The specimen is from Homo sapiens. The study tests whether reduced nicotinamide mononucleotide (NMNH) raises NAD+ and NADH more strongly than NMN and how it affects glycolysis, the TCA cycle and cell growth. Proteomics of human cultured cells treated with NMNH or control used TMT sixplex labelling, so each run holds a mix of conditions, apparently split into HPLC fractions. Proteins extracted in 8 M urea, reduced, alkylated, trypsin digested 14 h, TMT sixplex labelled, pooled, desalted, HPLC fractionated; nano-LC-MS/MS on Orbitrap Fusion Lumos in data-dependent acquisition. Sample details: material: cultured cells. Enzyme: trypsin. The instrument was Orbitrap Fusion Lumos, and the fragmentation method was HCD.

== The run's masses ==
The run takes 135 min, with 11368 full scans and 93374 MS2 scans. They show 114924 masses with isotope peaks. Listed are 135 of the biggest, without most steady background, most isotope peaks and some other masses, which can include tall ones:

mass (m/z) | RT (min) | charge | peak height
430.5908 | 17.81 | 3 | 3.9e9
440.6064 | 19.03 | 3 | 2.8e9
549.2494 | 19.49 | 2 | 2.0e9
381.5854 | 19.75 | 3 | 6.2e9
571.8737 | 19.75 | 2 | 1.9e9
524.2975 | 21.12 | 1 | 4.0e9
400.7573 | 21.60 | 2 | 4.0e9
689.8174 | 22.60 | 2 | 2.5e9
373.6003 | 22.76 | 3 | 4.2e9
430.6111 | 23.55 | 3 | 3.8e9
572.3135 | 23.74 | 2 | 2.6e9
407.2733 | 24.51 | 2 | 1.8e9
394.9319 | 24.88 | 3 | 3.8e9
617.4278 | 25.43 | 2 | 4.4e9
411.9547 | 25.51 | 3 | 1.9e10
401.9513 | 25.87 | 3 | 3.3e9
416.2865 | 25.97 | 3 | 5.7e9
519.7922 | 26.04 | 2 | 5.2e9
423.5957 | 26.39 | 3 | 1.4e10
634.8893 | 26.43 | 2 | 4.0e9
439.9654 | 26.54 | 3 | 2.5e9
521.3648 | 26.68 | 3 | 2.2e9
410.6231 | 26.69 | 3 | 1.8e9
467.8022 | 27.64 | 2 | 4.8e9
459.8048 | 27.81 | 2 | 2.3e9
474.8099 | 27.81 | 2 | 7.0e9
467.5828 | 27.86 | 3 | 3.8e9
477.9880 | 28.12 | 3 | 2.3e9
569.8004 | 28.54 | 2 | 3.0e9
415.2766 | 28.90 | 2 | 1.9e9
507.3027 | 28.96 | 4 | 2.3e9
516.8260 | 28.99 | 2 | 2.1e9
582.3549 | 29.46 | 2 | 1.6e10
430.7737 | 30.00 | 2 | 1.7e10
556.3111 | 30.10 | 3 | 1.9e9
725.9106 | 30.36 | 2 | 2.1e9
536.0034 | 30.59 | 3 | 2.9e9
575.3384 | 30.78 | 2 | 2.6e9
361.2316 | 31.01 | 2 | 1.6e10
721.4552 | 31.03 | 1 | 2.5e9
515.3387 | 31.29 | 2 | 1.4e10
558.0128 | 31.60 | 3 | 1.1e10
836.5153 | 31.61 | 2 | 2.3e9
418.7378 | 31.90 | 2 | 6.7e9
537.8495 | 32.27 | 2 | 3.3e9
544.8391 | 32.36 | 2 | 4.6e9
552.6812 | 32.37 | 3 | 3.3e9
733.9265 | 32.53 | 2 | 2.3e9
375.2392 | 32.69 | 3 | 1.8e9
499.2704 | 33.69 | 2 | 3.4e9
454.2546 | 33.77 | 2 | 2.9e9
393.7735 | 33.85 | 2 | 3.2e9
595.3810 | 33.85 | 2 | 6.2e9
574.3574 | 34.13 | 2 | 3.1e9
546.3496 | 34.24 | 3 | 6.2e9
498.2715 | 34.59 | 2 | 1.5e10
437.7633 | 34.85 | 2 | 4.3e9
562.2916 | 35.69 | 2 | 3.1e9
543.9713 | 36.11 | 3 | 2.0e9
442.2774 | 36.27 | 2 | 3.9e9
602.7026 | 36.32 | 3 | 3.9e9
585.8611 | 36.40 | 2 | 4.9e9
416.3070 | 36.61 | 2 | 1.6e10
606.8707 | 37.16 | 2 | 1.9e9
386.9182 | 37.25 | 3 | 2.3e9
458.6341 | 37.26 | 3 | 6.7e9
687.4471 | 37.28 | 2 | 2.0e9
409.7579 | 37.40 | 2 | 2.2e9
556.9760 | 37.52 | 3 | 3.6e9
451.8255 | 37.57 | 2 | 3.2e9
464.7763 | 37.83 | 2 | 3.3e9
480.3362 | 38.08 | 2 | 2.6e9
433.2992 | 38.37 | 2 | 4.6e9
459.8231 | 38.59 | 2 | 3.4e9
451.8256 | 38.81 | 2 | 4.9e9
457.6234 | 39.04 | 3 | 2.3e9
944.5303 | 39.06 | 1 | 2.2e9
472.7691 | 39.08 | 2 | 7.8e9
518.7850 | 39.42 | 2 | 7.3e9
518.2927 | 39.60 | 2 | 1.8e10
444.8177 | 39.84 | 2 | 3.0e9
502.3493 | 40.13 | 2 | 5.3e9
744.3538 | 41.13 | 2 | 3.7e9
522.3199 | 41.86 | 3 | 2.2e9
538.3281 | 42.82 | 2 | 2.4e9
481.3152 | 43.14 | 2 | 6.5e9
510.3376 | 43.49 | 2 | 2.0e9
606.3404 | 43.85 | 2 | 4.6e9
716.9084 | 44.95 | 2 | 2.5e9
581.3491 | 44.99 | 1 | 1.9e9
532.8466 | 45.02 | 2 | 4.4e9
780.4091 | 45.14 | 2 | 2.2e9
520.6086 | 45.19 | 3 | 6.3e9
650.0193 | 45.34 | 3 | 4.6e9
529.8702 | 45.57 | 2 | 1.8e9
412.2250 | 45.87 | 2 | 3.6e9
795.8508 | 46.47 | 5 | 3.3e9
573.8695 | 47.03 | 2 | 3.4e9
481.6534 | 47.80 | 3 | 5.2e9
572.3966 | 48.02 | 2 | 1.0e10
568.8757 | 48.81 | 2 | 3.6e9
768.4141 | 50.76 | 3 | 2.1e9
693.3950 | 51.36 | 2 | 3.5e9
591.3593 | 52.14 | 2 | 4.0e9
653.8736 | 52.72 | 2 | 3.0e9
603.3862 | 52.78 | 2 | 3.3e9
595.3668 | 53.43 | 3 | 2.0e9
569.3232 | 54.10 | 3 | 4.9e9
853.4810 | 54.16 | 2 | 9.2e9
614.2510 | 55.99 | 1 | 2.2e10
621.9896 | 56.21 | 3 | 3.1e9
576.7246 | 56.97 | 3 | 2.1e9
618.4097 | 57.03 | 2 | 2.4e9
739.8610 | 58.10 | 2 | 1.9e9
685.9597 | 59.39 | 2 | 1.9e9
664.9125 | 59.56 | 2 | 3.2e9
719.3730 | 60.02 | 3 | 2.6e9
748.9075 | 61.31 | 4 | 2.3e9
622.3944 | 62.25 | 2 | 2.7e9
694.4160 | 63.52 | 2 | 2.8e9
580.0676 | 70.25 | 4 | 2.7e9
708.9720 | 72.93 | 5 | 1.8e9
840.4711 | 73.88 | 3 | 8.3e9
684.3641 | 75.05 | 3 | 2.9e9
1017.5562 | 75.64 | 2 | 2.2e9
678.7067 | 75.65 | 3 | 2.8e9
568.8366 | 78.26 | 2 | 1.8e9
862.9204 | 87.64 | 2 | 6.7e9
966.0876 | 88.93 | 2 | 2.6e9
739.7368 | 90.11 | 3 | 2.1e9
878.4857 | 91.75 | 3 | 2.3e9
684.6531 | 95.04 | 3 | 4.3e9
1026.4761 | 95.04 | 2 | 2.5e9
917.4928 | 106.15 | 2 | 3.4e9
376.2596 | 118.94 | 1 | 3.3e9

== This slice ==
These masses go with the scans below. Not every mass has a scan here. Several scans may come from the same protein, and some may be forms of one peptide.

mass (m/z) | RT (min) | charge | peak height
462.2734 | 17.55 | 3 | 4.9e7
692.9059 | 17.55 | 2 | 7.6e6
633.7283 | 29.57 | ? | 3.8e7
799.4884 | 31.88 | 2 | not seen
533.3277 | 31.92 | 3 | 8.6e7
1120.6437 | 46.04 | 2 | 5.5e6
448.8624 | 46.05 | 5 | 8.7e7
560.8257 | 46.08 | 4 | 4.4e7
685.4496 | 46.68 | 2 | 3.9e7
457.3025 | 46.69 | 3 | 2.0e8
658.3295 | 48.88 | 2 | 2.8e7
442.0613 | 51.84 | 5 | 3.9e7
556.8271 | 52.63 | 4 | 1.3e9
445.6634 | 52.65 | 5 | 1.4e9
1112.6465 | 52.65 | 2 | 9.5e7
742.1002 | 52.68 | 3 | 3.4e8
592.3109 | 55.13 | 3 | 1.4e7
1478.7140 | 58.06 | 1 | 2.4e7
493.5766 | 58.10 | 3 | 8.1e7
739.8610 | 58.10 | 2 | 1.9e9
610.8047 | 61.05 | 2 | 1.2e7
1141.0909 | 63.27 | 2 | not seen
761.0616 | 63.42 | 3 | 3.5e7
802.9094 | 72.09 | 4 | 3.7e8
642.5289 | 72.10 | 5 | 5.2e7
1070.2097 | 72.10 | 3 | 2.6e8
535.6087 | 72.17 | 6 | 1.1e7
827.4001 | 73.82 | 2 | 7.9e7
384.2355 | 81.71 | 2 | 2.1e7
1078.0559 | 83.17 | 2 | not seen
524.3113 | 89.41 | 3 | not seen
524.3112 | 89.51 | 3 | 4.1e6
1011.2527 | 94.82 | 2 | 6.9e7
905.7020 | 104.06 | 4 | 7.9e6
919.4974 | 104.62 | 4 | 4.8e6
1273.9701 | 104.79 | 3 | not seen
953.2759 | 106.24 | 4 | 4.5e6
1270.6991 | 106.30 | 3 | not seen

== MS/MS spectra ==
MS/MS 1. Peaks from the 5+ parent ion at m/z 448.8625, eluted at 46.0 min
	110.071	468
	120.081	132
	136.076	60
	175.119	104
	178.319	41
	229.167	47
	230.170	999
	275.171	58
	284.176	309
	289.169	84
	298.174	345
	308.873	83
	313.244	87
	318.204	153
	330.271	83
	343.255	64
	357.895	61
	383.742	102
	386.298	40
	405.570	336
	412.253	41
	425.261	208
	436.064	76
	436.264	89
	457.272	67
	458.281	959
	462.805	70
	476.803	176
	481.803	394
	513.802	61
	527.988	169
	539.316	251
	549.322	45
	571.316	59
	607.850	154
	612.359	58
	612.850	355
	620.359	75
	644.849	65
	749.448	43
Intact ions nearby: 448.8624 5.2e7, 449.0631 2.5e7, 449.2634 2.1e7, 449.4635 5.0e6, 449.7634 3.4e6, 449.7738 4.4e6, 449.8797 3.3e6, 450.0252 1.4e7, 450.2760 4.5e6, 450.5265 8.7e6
Leading candidate: (tmt)-LDHK(tmt)FDLM(ox)YAK(tmt)R, confident
From: Tubulin alpha-1B chain (TUBA1B, P68363) (or a close relative)
Peak assignments:
110.071  Imm-H
120.081  Imm-F
136.076  Imm-Y
175.119  y1
230.170  cleaved tag
289.169  b3-H2O 2+
298.174  b3 2+
318.204  b4 3+
343.255  b1
383.742  y4 2+
405.570  b6 3+
436.064  prec-CH4SO 5+
436.264  prec-CH4SO 5+ isotope
458.281  b2
476.803  b4 2+
481.803  y6-CH4SO 2+
513.802  y6 2+
539.316  y7-CH4SO 2+
549.322  y9 3+
571.316  y7 2+
607.850  b6 2+
612.850  y8-CH4SO 2+
620.359  internal K(tmt)FD
644.849  y8 2+
749.448  y4-NH3

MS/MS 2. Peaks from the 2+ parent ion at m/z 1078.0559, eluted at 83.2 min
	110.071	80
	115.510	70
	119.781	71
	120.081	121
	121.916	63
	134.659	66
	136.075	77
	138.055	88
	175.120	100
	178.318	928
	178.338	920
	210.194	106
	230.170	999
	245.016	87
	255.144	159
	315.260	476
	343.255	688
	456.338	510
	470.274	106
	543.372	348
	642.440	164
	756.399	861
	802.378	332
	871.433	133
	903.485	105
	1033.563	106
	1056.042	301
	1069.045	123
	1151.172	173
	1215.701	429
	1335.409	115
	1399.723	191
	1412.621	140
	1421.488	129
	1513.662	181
Leading candidate: (tmt)-LISVSSEGHC(cam)IIYYER, fairly confident
From: Neurobeachin (NBEA, Q8NFP9)
Peak assignments:
110.071  Imm-H
136.075  Imm-Y
175.120  y1
230.170  cleaved tag
315.260  a1
343.255  b1
456.338  b2
543.372  b3
642.440  b4
1069.045  prec-H2O 2+
1513.662  y12

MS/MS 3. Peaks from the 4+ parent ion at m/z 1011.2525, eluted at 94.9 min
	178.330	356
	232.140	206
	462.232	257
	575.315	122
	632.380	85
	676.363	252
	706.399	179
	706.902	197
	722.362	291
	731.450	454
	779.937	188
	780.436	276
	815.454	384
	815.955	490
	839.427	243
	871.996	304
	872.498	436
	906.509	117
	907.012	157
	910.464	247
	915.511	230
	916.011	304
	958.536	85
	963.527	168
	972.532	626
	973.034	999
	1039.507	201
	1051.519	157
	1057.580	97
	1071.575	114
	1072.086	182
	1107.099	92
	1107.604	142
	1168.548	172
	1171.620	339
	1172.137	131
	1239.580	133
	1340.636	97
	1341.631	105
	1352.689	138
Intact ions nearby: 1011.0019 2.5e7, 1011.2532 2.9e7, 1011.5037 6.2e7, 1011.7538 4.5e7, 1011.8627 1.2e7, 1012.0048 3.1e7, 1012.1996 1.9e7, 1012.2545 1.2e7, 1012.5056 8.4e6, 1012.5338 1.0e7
Leading candidate: unidentified
Seems to contain ions of: (tmt)-AMASINERPVIFALSNPTAQAEC(cam)TAEEAYTLTEGR [z=4] - y2 232.140, y4 462.232, y5 575.315, y6 676.363, y7 839.427, y8 910.464, y9 1039.507, y10 1168.548, y11 1239.580, y12 1340.636

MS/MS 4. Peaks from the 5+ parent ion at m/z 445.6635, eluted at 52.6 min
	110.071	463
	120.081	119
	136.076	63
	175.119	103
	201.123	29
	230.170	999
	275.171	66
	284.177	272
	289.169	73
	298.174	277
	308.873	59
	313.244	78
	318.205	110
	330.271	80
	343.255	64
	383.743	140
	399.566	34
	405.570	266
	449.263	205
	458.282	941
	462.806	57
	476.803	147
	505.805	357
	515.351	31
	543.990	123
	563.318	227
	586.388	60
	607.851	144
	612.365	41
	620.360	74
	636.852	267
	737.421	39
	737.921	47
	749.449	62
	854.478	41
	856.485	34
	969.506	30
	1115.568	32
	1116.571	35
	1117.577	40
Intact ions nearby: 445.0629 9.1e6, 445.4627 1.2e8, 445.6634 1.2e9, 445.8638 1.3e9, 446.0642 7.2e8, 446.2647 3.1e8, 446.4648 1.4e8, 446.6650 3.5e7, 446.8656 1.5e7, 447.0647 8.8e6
Relative to scan 1, the neutral mass is about 15.99 Da lighter. Recurring here: that scan's b2, b3 2+, b4 2+, b4 3+, b6 2+, b6 3+, y1 and y4 2+. Moved by the same mass, divided by the ion's charge: scan 1's y6 2+ to 505.805, y7 2+ to 563.318, y8 2+ to 636.852, y9 3+ to 543.990.
Leading candidate: (tmt)-LDHK(tmt)FDLMYAK(tmt)R, confident
From: Tubulin alpha-1B chain (TUBA1B, P68363) (or a close relative)
Peak assignments:
110.071  Imm-H
120.081  Imm-F
136.076  Imm-Y
175.119  y1
230.170  cleaved tag
289.169  b3-H2O 2+
298.174  b3 2+
318.205  b4 3+
343.255  b1
383.743  y4 2+
405.570  b6 3+
449.263  y5 2+
458.282  b2
476.803  b4 2+
505.805  y6 2+
515.351  y2-NH3
543.990  y9 3+
563.318  y7 2+
586.388  y3-NH3
607.851  b6 2+
620.360  internal K(tmt)FD
636.852  y8 2+
749.449  y4-NH3

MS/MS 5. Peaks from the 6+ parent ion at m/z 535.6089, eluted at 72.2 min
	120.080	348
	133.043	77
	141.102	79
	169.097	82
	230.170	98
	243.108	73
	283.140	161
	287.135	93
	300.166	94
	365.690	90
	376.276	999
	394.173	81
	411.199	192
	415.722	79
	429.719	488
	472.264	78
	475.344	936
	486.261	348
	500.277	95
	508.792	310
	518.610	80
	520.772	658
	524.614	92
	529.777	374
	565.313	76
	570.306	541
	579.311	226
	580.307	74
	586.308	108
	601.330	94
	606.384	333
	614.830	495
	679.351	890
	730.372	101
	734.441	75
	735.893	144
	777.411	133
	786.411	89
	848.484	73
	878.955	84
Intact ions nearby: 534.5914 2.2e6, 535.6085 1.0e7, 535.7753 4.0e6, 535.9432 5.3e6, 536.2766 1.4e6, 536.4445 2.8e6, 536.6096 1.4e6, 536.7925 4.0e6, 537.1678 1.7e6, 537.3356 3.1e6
Leading candidate: (tmt)-AYHEQLSVAEITNAC(cam)FEPANQMVK(tmt), confident
From: Tubulin alpha-1B chain (TUBA1B, P68363) (or a close relative)
Peak assignments:
120.080  Imm-F
133.043  Imm-C(cam)
141.102  internal PA-CO
169.097  internal PA
230.170  cleaved tag
243.108  internal NQ
283.140  internal PAN
287.135  internal TNA
365.690  b4 2+
376.276  y1
411.199  internal PANQ
429.719  b5 2+
475.344  y2
486.261  b6 2+
500.277  y7-NH3 2+
508.792  y7 2+
520.772  b7-H2O 2+
529.777  b7 2+
570.306  b8-H2O 2+
579.311  b8 2+
601.330  b3
606.384  y3
614.830  b9 2+
679.351  b10 2+
730.372  b4
734.441  y4
735.893  b11 2+
777.411  b12-H2O 2+
786.411  b12 2+
848.484  y5
878.955  b14 2+

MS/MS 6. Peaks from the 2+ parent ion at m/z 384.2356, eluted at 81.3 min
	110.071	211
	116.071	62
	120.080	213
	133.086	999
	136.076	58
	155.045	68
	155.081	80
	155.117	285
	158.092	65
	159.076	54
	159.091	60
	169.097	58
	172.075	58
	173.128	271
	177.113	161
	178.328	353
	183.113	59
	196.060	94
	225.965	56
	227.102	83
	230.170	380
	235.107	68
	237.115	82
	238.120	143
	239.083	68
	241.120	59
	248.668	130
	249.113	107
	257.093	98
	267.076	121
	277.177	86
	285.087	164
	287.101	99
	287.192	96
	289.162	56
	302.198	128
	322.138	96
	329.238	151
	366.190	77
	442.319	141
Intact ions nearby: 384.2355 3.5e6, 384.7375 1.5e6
Leading candidate: unknown

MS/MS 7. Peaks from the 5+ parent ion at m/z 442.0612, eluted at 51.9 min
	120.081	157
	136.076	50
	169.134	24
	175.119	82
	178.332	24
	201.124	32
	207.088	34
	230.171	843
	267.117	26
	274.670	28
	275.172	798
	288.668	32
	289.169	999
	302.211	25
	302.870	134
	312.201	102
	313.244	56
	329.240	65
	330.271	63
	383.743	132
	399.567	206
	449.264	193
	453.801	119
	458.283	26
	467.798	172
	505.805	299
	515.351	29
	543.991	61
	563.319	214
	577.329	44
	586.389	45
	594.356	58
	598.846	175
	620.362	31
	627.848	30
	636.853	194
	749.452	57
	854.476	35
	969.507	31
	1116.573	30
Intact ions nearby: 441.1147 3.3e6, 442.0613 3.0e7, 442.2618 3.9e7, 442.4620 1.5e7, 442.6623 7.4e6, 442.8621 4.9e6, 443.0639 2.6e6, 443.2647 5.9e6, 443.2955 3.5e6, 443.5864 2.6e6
Against scan 4, this peptide measures about 18.01 Da lighter. The peaks in common include scan 4's y1, y4 2+, y5 2+, y6 2+, y7 2+, y8 2+ and y9 3+. Shifted by that mass, divided by the ion's charge: that scan's b3 2+ to 289.169, b4 2+ to 467.798, b4 3+ to 312.201, b6 2+ to 598.846, b6 3+ to 399.567.
Leading candidate: (tmt)-LD(-h2o)HK(tmt)FDLMYAK(tmt)R, tentative
From: Tubulin alpha-1B chain (TUBA1B, P68363) (or a close relative), if the peptide is right
Peak assignments:
120.081  Imm-F
136.076  Imm-Y
175.119  y1
230.171  cleaved tag
289.169  b3 2+
302.211  y3 2+
312.201  b4 3+
383.743  y4 2+
399.567  b6 3+
449.264  y5 2+
467.798  b4 2+
505.805  y6 2+
515.351  y2-NH3
543.991  y9 3+
563.319  y7 2+
577.329  b3
586.389  y3-NH3
598.846  b6 2+
620.362  internal K(tmt)FD
627.848  y8-H2O 2+
636.853  y8 2+
749.452  y4-NH3

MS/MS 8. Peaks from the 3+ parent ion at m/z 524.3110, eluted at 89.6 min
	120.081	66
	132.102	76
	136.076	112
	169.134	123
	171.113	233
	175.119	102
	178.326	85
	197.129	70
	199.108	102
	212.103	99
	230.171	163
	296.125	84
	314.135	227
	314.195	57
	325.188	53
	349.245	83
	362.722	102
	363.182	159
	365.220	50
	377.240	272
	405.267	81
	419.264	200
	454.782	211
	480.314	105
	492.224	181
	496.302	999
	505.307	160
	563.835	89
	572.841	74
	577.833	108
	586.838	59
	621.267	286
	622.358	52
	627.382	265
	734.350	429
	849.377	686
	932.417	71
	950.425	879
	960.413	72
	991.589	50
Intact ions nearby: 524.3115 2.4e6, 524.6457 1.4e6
Leading candidate: (tmt)-IHFPLATYAPVI, confident
From: Tubulin alpha-1B chain (TUBA1B, P68363) (or a close relative)
Peak assignments:
120.081  Imm-F
132.102  y1
136.076  Imm-Y
230.171  cleaved tag
314.195  b3 2+
362.722  b4 2+
419.264  b5 2+
454.782  b6 2+
480.314  b2
496.302  b7-H2O 2+
505.307  b7 2+
577.833  b8-H2O 2+
586.838  b8 2+
622.358  b9 2+
627.382  b3
991.589  b7-H2O

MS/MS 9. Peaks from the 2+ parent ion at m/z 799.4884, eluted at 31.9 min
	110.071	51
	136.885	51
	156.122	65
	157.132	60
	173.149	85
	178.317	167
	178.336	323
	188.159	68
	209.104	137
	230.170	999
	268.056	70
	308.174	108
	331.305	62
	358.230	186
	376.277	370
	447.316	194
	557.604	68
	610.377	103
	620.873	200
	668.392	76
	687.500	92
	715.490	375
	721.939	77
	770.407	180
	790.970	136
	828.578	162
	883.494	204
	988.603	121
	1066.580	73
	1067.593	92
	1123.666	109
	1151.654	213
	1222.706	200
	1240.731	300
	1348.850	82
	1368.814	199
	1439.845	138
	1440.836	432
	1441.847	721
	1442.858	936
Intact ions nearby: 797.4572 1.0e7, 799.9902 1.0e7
Leading candidate: (tmt)-QK(tmt)IC(cam)YAK(tmt), confident
From: DNA-dependent protein kinase catalytic subunit (PRKDC, P78527)
Peak assignments:
230.170  cleaved tag
358.230  b1
376.277  y1
447.316  y2
610.377  y3
620.873  y6 2+
687.500  a2
715.490  b2
770.407  y4
790.970  prec-NH3 2+
828.578  b3
883.494  y5
988.603  b4
1123.666  a5
1151.654  b5
1222.706  b6

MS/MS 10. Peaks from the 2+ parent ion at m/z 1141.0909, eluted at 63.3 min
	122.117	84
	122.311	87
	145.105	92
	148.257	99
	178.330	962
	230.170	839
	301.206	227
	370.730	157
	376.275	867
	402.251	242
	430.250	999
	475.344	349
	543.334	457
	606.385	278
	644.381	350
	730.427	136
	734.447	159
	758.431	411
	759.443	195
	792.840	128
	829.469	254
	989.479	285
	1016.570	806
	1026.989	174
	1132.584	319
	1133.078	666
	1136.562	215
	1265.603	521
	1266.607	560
Relative to scan 5, the neutral mass is about 927.44 Da lighter. Shared peaks include that scan's y1, y2, y3 and y4.
Leading candidate: (tmt)-AEITNAC(cam)FEPANQMVK(tmt), confident
From: Tubulin alpha-1B chain (TUBA1B, P68363) (or a close relative)
Peak assignments:
230.170  cleaved tag
301.206  b1
376.275  y1
402.251  a2
430.250  b2
475.344  y2
543.334  b3
606.385  y3
644.381  b4
730.427  a5
734.447  y4
758.431  b5
829.469  b6
1016.570  y7
1132.584  prec-NH3 2+
1133.078  prec-NH3 2+ isotope
1136.562  b8
1265.603  b9
1266.607  b9 isotope

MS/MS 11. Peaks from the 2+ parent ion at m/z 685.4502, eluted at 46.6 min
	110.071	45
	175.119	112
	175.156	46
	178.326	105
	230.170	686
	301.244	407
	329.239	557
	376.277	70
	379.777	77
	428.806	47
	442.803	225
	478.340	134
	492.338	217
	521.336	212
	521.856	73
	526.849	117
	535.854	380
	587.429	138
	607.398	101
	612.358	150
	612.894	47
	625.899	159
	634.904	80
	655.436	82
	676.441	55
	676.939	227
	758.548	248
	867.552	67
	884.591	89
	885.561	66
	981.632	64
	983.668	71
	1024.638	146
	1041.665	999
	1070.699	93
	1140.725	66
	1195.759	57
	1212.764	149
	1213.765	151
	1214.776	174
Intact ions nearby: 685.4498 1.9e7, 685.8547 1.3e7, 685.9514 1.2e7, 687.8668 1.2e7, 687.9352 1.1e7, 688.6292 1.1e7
Leading candidate: (tmt)-VPADLLK(tmt)R, fairly confident
From: DNA-dependent protein kinase catalytic subunit (PRKDC, P78527)
Peak assignments:
175.119  y1
230.170  cleaved tag
301.244  a1
329.239  b1
379.777  y4 2+
521.336  y7 2+
612.358  b4
676.441  prec-H2O 2+
676.939  prec-NH3 2+
758.548  y4
867.552  internal PADLLK(tmt)
1024.638  y7-NH3
1041.665  y7

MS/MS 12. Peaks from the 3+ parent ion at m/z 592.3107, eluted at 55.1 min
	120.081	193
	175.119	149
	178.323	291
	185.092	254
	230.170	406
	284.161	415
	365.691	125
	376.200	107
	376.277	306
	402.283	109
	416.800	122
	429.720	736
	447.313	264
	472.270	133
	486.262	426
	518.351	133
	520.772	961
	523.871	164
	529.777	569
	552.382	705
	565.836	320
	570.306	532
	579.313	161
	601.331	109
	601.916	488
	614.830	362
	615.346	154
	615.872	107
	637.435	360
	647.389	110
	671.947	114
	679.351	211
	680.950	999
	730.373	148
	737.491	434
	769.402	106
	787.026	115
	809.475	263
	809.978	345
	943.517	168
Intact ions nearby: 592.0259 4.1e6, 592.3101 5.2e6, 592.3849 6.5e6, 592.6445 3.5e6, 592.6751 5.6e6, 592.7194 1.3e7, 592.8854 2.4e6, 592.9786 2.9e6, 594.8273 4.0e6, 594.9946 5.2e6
Against scan 5, this peptide measures about 1433.70 Da lighter. Shared peaks include scan 5's b4, b4 2+, b5 2+, b6 2+, b7 2+, b8 2+, b9 2+ and b10 2+.
Leading candidate: (tmt)-AYHEQLSVAEITNA, confident
From: Tubulin alpha-1B chain (TUBA1B, P68363) (or a close relative)
Peak assignments:
230.170  cleaved tag
365.691  b4 2+
429.720  b5 2+
486.262  b6 2+
520.772  b7-H2O 2+
529.777  b7 2+
570.306  b8-H2O 2+
579.313  b8 2+
601.331  b3
614.830  b9 2+
679.351  b10 2+
730.373  b4

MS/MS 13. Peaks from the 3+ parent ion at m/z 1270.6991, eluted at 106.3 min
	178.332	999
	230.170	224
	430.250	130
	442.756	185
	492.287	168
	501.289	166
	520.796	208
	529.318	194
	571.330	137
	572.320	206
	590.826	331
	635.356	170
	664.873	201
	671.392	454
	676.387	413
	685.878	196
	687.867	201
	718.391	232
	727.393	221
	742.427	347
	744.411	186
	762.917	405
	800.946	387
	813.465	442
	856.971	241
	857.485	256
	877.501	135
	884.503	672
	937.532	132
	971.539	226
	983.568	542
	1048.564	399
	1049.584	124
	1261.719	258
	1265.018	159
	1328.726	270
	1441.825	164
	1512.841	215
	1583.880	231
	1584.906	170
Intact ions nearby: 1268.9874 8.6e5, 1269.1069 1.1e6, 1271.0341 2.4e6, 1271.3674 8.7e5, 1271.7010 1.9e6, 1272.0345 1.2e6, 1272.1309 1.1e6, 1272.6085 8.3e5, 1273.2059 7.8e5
Leading candidate: (tmt)-AAEAVAAAVGTGATTAAVMAAAGIAAIGPAK(tmt)ELEAER, fairly confident
From: Microtubule-associated protein 1B (MAP1B, P46821)
Peak assignments:
230.170  cleaved tag
501.289  b3
572.320  b4
664.873  y10 2+
671.392  b5
742.427  b6
813.465  b7
877.501  y15 2+
884.503  b8
983.568  b9
1049.584  y19 2+
1265.018  prec-NH3 3+
1328.726  y10
1441.825  y11
1512.841  y12
1583.880  y13

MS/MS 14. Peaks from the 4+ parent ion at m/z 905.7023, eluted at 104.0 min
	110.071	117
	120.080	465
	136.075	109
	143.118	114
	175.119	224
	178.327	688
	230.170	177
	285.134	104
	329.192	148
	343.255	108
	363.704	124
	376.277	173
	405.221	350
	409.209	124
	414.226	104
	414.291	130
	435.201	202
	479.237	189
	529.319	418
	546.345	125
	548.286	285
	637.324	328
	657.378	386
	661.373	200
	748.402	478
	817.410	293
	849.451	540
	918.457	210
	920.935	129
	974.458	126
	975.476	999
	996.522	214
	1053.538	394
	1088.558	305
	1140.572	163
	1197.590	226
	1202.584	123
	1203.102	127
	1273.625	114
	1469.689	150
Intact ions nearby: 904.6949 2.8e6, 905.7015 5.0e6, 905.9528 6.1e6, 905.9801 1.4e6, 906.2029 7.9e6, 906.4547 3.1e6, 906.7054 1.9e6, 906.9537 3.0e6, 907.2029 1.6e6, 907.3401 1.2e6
Leading candidate: (tmt)-LADQC(cam)TGLQGFLVFHSFGGGTGSGFTSLLMER, confident
From: Tubulin alpha-1B chain (TUBA1B, P68363) (or a close relative)
Peak assignments:
110.071  Imm-H
120.080  Imm-F
175.119  y1
230.170  cleaved tag
285.134  internal FH
343.255  b1
414.291  b2
435.201  y3
529.319  b3
548.286  y4
657.378  b4
661.373  y5
748.402  y6
817.410  b5
849.451  y7
918.457  b6
920.935  y18 2+
975.476  b7
996.522  y8
1053.538  y9
1088.558  b8
1140.572  y10
1197.590  y11
1202.584  y23 2+
1203.102  b21-H2O 2+
1273.625  b10
1469.689  y15

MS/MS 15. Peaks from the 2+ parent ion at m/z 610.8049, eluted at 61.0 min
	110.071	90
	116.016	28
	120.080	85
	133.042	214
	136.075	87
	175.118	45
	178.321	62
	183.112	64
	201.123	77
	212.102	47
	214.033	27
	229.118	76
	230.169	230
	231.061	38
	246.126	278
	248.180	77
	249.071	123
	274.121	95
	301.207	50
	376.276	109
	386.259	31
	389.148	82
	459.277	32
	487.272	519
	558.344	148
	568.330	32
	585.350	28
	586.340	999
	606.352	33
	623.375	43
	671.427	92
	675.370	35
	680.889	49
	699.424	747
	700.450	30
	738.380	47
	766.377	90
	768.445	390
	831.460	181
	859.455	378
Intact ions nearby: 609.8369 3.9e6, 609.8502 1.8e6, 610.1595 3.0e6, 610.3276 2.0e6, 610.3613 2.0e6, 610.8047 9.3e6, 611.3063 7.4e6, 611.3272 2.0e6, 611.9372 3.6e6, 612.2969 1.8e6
Leading candidate: (tmt)-AGEVIC(cam)IDD, confident
From: Chromodomain-helicase-DNA-binding protein 3 (CHD3, Q12873)
Peak assignments:
133.042  Imm-C(cam)
201.123  internal EV-CO
229.118  internal EV
230.169  cleaved tag
231.061  y2-H2O
246.126  internal IC(cam)-CO
249.071  y2
274.121  internal IC(cam)
301.207  b1
389.148  internal C(cam)ID
459.277  a3
487.272  b3
558.344  a4
568.330  b4-H2O
586.340  b4
671.427  a5
699.424  b5
831.460  a6
859.455  b6

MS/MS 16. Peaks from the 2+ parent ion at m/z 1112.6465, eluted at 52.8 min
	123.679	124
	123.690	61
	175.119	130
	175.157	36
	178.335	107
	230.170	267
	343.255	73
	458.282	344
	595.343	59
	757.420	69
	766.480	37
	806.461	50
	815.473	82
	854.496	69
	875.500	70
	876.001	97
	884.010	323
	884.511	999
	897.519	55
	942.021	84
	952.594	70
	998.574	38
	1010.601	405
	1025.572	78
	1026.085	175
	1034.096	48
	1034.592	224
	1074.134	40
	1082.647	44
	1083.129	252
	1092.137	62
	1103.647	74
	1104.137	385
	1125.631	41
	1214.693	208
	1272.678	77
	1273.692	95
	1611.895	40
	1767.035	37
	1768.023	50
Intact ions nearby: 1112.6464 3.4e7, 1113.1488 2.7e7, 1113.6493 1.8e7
The same neutral mass as scan 4, at another charge and at about the same time. The peaks in common include that scan's b1, b2 and y1.
Leading candidate: (tmt)-LDHK(tmt)FDLMYAK(tmt)R, confident
From: Tubulin alpha-1B chain (TUBA1B, P68363) (or a close relative)
Peak assignments:
175.119  y1
230.170  cleaved tag
343.255  b1
458.282  b2
595.343  b3
757.420  internal DHK(tmt)F
766.480  y4
815.473  y9 2+
875.500  y10-NH3 2+
876.001  y10-NH3 2+ isotope
884.010  y10 2+
897.519  y5
952.594  b4
1010.601  y6
1082.647  b5-NH3
1103.647  prec-H2O 2+
1104.137  prec-NH3 2+
1125.631  y7
1214.693  b6
1767.035  y10

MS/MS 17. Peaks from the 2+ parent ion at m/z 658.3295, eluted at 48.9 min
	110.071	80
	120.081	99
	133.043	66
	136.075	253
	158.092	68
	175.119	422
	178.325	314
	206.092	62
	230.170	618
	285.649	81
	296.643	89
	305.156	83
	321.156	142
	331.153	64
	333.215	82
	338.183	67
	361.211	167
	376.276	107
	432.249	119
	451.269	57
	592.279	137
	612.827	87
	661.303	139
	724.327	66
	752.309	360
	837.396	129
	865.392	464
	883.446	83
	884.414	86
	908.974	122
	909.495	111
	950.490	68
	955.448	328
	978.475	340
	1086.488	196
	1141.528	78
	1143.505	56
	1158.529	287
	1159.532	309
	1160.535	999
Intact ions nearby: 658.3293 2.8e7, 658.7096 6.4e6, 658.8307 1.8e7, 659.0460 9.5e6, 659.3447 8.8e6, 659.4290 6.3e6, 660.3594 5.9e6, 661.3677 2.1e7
Leading candidate: (tmt)-MAC(cam)C(cam)LLYR, confident
From: Tubulin alpha-1B chain (TUBA1B, P68363) (or a close relative)
Peak assignments:
133.043  Imm-C(cam)
136.075  Imm-Y
158.092  y1-NH3
175.119  y1
230.170  cleaved tag
321.156  y2-NH3
333.215  a1
338.183  y2
361.211  b1
432.249  b2
451.269  y3
592.279  b3
752.309  b4
837.396  a5
865.392  b5
884.414  y6
955.448  y7
978.475  b6
1141.528  b7

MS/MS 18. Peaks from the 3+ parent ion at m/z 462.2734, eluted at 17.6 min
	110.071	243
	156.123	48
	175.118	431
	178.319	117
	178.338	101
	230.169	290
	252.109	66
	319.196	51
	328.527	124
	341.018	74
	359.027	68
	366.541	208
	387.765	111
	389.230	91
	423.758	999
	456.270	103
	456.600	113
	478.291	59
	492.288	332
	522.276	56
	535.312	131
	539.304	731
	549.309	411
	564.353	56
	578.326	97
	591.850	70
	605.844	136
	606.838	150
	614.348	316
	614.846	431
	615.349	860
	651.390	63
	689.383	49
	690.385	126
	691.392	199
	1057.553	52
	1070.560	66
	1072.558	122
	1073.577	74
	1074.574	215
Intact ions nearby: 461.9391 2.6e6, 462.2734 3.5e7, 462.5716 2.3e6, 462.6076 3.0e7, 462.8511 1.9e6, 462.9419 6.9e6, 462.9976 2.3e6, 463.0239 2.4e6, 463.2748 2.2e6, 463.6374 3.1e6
Leading candidate: (tmt)-GSK(tmt)DHNIR, confident
From: DNA-dependent protein kinase catalytic subunit (PRKDC, P78527)
Peak assignments:
110.071  Imm-H
175.118  y1
230.169  cleaved tag
252.109  internal HN
423.758  b4 2+
456.270  prec-H2O 3+
456.600  prec-NH3 3+
492.288  b5 2+
522.276  y4-NH3
539.304  y4
549.309  b6 2+

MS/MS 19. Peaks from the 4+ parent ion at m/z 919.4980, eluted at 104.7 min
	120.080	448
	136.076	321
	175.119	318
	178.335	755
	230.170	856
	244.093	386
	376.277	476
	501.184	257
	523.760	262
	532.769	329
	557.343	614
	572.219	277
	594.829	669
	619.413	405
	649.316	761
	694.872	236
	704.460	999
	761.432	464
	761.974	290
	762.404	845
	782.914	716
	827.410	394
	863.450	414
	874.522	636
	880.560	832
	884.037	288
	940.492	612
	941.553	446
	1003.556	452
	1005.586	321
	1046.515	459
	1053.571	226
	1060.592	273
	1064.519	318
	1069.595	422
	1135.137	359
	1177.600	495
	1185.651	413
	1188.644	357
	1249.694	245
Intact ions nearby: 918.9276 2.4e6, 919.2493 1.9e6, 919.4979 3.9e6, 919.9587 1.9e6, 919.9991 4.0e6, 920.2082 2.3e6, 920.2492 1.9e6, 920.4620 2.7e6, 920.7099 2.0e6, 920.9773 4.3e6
Leading candidate: (tmt)-C(cam)STAITNSLQTMQQDMIDGLK(tmt)PLLPVSVR, confident
From: Mitofusin-2 (MFN2, O95140)
Peak assignments:
175.119  y1
230.170  cleaved tag
244.093  internal QD
557.343  y5
619.413  y9 2+
649.316  b4
704.460  y11 2+
761.974  y12 2+
762.404  b5
863.450  b6
880.560  y8
884.037  y14 2+
941.553  y15 2+
1005.586  y16 2+
1046.515  b8-H2O
1060.592  y17-H2O 2+
1064.519  b8
1069.595  y17 2+
1135.137  y18 2+
1177.600  b9
1185.651  y19 2+
1249.694  y20 2+

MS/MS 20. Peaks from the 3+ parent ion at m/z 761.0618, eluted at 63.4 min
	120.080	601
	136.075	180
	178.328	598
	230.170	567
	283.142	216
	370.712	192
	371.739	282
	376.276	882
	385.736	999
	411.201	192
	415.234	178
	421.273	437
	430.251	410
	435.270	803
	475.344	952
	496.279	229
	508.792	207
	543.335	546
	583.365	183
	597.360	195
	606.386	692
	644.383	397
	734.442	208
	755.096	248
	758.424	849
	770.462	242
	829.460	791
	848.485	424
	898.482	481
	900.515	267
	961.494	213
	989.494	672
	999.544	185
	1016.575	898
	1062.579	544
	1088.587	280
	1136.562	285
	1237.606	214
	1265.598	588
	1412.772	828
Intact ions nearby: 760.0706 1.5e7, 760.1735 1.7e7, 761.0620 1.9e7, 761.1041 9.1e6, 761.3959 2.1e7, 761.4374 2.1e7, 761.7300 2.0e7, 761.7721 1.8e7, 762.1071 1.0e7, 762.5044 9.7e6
The same neutral mass as scan 10, in a different charge state and at about the same time. The peaks in common include that scan's b6, b8, b9, y1, y2, y3, y4 and y7.
Leading candidate: (tmt)-AEITNAC(cam)FEPANQMVK(tmt), confident
From: Tubulin alpha-1B chain (TUBA1B, P68363) (or a close relative)
Peak assignments:
120.080  Imm-F
230.170  cleaved tag
283.142  internal PAN
376.276  y1
411.201  internal PANQ
430.251  b2
475.344  y2
508.792  y7 2+
543.335  b3
606.386  y3
644.383  b4
734.442  y4
758.424  b5
829.460  b6
848.485  y5
961.494  a7
989.494  b7
999.544  y7-NH3
1016.575  y7
1136.562  b8
1237.606  a9
1265.598  b9

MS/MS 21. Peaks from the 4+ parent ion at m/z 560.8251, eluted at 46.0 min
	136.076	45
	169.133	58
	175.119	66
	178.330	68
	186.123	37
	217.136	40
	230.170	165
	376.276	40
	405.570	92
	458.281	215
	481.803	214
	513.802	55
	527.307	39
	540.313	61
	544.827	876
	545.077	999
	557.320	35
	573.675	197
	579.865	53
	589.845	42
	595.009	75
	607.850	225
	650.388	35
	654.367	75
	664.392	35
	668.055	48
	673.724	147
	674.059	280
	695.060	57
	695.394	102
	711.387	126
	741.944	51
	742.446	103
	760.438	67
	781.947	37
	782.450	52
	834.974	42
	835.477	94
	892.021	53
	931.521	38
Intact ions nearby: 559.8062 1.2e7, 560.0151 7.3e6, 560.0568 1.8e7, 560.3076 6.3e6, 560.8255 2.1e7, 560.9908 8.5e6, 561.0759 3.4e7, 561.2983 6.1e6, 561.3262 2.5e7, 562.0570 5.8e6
The same neutral mass as scan 1, in a different charge state and at about the same time. The peaks in common include that scan's b2, b6 2+, b6 3+, y1 and y6 2+.
Leading candidate: (tmt)-LDHK(tmt)FDLM(ox)YAK(tmt)R, fairly confident
From: Tubulin alpha-1B chain (TUBA1B, P68363) (or a close relative)
Peak assignments:
136.076  Imm-Y
175.119  y1
230.170  cleaved tag
405.570  b6 3+
458.281  b2
481.803  y6-CH4SO 2+
513.802  y6 2+
544.827  prec-CH4SO 4+
545.077  prec-CH4SO 4+ isotope
595.009  y10 3+
607.850  b6 2+
664.392  b7 2+

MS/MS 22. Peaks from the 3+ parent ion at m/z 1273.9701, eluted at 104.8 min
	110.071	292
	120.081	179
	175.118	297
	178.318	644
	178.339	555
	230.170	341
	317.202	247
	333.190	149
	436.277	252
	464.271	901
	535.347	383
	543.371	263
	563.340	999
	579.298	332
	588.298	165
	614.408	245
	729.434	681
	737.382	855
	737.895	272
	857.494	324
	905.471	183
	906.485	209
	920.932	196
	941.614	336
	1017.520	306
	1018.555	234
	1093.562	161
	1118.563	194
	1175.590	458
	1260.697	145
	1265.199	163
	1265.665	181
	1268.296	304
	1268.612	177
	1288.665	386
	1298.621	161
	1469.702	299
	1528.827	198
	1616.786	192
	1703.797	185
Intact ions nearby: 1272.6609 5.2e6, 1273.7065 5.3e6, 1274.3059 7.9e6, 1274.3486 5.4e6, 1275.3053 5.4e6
Leading candidate: (tmt)-K(lac)LADQC(cam)TGLQGFLVFHSFGGGTGSGFTSLLMER, tentative
From: Tubulin alpha-1B chain (TUBA1B, P68363) (or a close relative), if the peptide is right
Peak assignments:
110.071  Imm-H
120.081  Imm-F
175.118  y1
230.170  cleaved tag
543.371  b2
579.298  b8-H2O 2+
588.298  b8 2+
614.408  b3
729.434  b4
737.382  b11 2+
857.494  b5
920.932  y18 2+
1017.520  b6
1093.562  b17-H2O 2+
1118.563  b7
1175.590  b8
1268.296  prec-NH3 3+
1288.665  b9
1298.621  y12
1469.702  y15
1616.786  y16
1703.797  y17

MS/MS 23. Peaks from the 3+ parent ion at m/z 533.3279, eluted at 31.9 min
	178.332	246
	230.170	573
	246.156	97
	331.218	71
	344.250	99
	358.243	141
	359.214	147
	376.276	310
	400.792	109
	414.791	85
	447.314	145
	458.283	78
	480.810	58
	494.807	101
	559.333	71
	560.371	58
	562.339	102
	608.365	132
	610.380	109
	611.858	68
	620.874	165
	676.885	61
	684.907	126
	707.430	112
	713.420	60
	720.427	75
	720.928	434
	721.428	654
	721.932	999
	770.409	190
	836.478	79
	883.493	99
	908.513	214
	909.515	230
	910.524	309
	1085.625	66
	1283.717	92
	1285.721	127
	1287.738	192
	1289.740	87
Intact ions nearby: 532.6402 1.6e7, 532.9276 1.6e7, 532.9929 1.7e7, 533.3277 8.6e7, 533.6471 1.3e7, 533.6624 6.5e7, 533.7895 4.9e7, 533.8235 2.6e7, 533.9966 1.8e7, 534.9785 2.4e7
The same neutral mass as scan 9, in a different charge state and at about the same time. The peaks in common include scan 9's y1, y2, y3, y4, y5 and y6 2+.
Leading candidate: (tmt)-QK(tmt)IC(cam)YAK(tmt), confident
From: DNA-dependent protein kinase catalytic subunit (PRKDC, P78527)
Peak assignments:
230.170  cleaved tag
358.243  b2 2+
376.276  y1
414.791  b3 2+
447.314  y2
494.807  b4 2+
610.380  y3
611.858  b6 2+
620.874  y6 2+
770.409  y4
883.493  y5

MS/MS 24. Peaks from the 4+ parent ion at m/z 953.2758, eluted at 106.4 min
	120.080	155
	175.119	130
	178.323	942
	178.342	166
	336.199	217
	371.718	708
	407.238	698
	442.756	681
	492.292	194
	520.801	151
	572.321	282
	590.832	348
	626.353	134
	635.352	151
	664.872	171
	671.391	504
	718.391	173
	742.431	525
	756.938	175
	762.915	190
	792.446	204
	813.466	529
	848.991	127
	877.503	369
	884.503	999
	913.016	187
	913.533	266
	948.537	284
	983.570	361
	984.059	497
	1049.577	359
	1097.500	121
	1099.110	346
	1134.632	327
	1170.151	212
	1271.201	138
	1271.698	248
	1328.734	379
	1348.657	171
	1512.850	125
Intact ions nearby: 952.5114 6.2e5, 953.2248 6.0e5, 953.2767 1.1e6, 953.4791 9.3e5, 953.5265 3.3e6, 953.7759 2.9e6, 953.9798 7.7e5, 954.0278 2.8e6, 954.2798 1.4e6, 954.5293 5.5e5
The same neutral mass as scan 13, in a different charge state and at about the same time. Recurring here: that scan's b7, b8, b9, y10, y10 2+, y12, y15 2+ and y19 2+.
Leading candidate: (tmt)-AAEAVAAAVGTGATTAAVMAAAGIAAIGPAK(tmt)ELEAER, confident
From: Microtubule-associated protein 1B (MAP1B, P46821)
Peak assignments:
175.119  y1
572.321  b4
664.872  y10 2+
671.391  b5
742.431  b6
756.938  y12 2+
792.446  y13 2+
813.466  b7
848.991  y14 2+
877.503  y15 2+
884.503  b8
913.016  y16 2+
948.537  y17 2+
983.570  b9
984.059  y18 2+
1049.577  y19 2+
1099.110  y20 2+
1134.632  y21 2+
1170.151  y22 2+
1271.201  y24 2+
1271.698  y9
1328.734  y10
1512.850  y12

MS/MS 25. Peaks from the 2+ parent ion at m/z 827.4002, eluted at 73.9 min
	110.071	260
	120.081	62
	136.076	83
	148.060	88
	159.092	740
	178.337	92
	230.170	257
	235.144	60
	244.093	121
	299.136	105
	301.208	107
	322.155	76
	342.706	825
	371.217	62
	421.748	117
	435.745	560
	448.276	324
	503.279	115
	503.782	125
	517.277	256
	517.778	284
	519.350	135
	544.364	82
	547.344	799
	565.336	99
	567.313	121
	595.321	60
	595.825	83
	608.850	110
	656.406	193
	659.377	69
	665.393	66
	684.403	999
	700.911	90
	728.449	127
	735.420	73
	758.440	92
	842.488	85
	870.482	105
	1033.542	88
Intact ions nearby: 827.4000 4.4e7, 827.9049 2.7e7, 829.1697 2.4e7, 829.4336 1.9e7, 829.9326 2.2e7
Leading candidate: (tmt)-AFVHWYVGEGME, confident
From: Tubulin alpha-1B chain (TUBA1B, P68363) (or a close relative)
Peak assignments:
110.071  Imm-H
120.081  Imm-F
136.076  Imm-Y
148.060  y1
159.092  Imm-W
230.170  cleaved tag
244.093  internal GEG
301.208  b1
448.276  b2
517.277  b6 2+
517.778  b6 2+ isotope
519.350  a3
547.344  b3
595.321  b8 2+
595.825  b8 2+ isotope
656.406  a4
684.403  b4
842.488  a5
870.482  b5
1033.542  b6

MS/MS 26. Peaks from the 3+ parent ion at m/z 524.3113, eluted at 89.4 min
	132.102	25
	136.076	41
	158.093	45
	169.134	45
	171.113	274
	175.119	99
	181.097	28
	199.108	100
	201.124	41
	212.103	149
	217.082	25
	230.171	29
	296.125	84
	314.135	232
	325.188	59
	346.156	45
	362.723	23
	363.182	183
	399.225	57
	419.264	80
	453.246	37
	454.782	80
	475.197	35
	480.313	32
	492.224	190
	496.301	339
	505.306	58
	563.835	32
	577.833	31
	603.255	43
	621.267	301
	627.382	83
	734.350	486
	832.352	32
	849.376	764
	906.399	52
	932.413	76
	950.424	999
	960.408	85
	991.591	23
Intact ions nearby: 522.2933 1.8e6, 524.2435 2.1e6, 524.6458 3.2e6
The same precursor as scan 8 and at about the same time. The peaks in common include that scan's b2, b3, b4 2+, b5 2+, b6 2+, b7 2+ and y1.
Leading candidate: (tmt)-IHFPLATYAPVI, confident
From: Tubulin alpha-1B chain (TUBA1B, P68363) (or a close relative)
Peak assignments:
132.102  y1
136.076  Imm-Y
230.171  cleaved tag
362.723  b4 2+
419.264  b5 2+
454.782  b6 2+
480.313  b2
496.301  b7-H2O 2+
505.306  b7 2+
577.833  b8-H2O 2+
627.382  b3
991.591  b7-H2O

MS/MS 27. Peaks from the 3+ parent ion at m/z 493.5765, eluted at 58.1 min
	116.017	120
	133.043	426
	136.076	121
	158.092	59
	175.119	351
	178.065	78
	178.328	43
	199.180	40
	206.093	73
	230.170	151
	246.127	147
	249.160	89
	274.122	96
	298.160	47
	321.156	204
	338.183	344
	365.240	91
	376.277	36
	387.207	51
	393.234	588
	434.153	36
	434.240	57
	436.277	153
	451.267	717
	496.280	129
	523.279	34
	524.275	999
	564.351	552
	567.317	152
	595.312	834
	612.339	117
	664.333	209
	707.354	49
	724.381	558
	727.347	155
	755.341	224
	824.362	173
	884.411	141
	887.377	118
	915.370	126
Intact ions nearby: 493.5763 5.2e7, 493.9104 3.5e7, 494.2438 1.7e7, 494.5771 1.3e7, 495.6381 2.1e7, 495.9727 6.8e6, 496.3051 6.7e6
Relative to scan 17, the neutral mass is about 163.06 Da heavier. The peaks in common include scan 17's y1, y2, y3 and y6. Shifted by that mass: that scan's b1 to 524.275 (b2 here), b2 to 595.312 (b3 here), b3 to 755.341 (b4 here), b4 to 915.370 (b5 here).
Leading candidate: (tmt)-YMAC(cam)C(cam)LLYR, confident
From: Tubulin alpha-1B chain (TUBA1B, P68363) (or a close relative)
Peak assignments:
133.043  Imm-C(cam)
136.076  Imm-Y
158.092  y1-NH3
175.119  y1
230.170  cleaved tag
246.127  internal C(cam)L-CO
274.122  internal C(cam)L
321.156  y2-NH3
338.183  y2
365.240  a1
387.207  internal C(cam)LL
393.234  b1
434.153  internal C(cam)C(cam)L
434.240  y3-NH3
451.267  y3
496.280  a2
524.275  b2
564.351  y4
567.317  a3
595.312  b3
707.354  y5-NH3
724.381  y5
727.347  a4
755.341  b4
884.411  y6
887.377  a5
915.370  b5

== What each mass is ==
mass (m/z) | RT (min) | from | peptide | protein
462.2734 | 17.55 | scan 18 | (tmt)-GSK(tmt)DHNIR | PRKDC
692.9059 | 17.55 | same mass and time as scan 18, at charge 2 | (tmt)-GSK(tmt)DHNIR | PRKDC
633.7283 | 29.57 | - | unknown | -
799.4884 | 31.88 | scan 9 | (tmt)-QK(tmt)IC(cam)YAK(tmt) | PRKDC
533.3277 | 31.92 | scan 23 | (tmt)-QK(tmt)IC(cam)YAK(tmt) | PRKDC
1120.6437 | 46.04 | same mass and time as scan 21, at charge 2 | (tmt)-LDHK(tmt)FDLM(ox)YAK(tmt)R | TUBA1B (or a close relative)
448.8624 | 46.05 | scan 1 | (tmt)-LDHK(tmt)FDLM(ox)YAK(tmt)R | TUBA1B (or a close relative)
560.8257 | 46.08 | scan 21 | (tmt)-LDHK(tmt)FDLM(ox)YAK(tmt)R | TUBA1B (or a close relative)
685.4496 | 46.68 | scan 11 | (tmt)-VPADLLK(tmt)R | PRKDC
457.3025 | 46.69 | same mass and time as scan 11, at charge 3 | (tmt)-VPADLLK(tmt)R | PRKDC
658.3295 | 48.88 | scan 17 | (tmt)-MAC(cam)C(cam)LLYR | TUBA1B (or a close relative)
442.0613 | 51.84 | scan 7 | (tmt)-LD(-h2o)HK(tmt)FDLMYAK(tmt)R (uncertain) | TUBA1B (or a close relative), if the peptide is right
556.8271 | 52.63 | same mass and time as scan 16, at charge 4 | (tmt)-LDHK(tmt)FDLMYAK(tmt)R | TUBA1B (or a close relative)
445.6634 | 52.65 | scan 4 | (tmt)-LDHK(tmt)FDLMYAK(tmt)R | TUBA1B (or a close relative)
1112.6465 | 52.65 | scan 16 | (tmt)-LDHK(tmt)FDLMYAK(tmt)R | TUBA1B (or a close relative)
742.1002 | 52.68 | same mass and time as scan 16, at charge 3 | (tmt)-LDHK(tmt)FDLMYAK(tmt)R | TUBA1B (or a close relative)
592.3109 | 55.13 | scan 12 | (tmt)-AYHEQLSVAEITNA | TUBA1B (or a close relative)
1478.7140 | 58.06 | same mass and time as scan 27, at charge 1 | (tmt)-YMAC(cam)C(cam)LLYR | TUBA1B (or a close relative)
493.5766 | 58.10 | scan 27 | (tmt)-YMAC(cam)C(cam)LLYR | TUBA1B (or a close relative)
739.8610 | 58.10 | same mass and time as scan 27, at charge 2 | (tmt)-YMAC(cam)C(cam)LLYR | TUBA1B (or a close relative)
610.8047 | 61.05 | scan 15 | (tmt)-AGEVIC(cam)IDD | CHD3
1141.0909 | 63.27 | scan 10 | (tmt)-AEITNAC(cam)FEPANQMVK(tmt) | TUBA1B (or a close relative)
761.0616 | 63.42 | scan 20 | (tmt)-AEITNAC(cam)FEPANQMVK(tmt) | TUBA1B (or a close relative)
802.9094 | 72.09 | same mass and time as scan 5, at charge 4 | (tmt)-AYHEQLSVAEITNAC(cam)FEPANQMVK(tmt) | TUBA1B (or a close relative)
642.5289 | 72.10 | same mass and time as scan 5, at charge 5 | (tmt)-AYHEQLSVAEITNAC(cam)FEPANQMVK(tmt) | TUBA1B (or a close relative)
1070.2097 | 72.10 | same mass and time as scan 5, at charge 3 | (tmt)-AYHEQLSVAEITNAC(cam)FEPANQMVK(tmt) | TUBA1B (or a close relative)
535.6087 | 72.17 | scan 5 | (tmt)-AYHEQLSVAEITNAC(cam)FEPANQMVK(tmt) | TUBA1B (or a close relative)
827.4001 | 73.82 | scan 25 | (tmt)-AFVHWYVGEGME | TUBA1B (or a close relative)
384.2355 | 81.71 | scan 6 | unknown | -
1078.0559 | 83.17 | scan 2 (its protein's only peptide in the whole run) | (tmt)-LISVSSEGHC(cam)IIYYER | NBEA (rests on one peptide)
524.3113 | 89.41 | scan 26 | (tmt)-IHFPLATYAPVI | TUBA1B (or a close relative)
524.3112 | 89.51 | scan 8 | (tmt)-IHFPLATYAPVI | TUBA1B (or a close relative)
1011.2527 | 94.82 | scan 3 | unknown | -
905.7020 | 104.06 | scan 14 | (tmt)-LADQC(cam)TGLQGFLVFHSFGGGTGSGFTSLLMER | TUBA1B (or a close relative)
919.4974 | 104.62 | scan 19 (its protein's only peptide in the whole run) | (tmt)-C(cam)STAITNSLQTMQQDMIDGLK(tmt)PLLPVSVR | MFN2 (rests on one peptide)
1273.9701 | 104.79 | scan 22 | (tmt)-K(lac)LADQC(cam)TGLQGFLVFHSFGGGTGSGFTSLLMER (only a guess) | TUBA1B (or a close relative), if the peptide is right
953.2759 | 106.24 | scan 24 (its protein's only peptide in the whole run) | (tmt)-AAEAVAAAVGTGATTAAVMAAAGIAAIGPAK(tmt)ELEAER | MAP1B (rests on one peptide)
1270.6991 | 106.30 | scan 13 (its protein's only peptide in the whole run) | (tmt)-AAEAVAAAVGTGATTAAVMAAAGIAAIGPAK(tmt)ELEAER | MAP1B (rests on one peptide)

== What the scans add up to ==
- Scans 1, 4, 5, 8, 10, 12, 14, 16, 17, 20, 21, 25, 26 and 27: 9 peptides of Tubulin alpha-1B chain (TUBA1B, P68363). These scans cover residues 125-156, 265-276, 281-304, 312-320 and 391-414 of its 451 residues. Each could also come from a close relative. Scans 7 and 22 may belong here too.
- Scans 9, 11, 18 and 23: 3 peptides of DNA-dependent protein kinase catalytic subunit (PRKDC, P78527). These scans cover residues 3878-3885, 4042-4048 and 4083-4090 of its 4128 residues.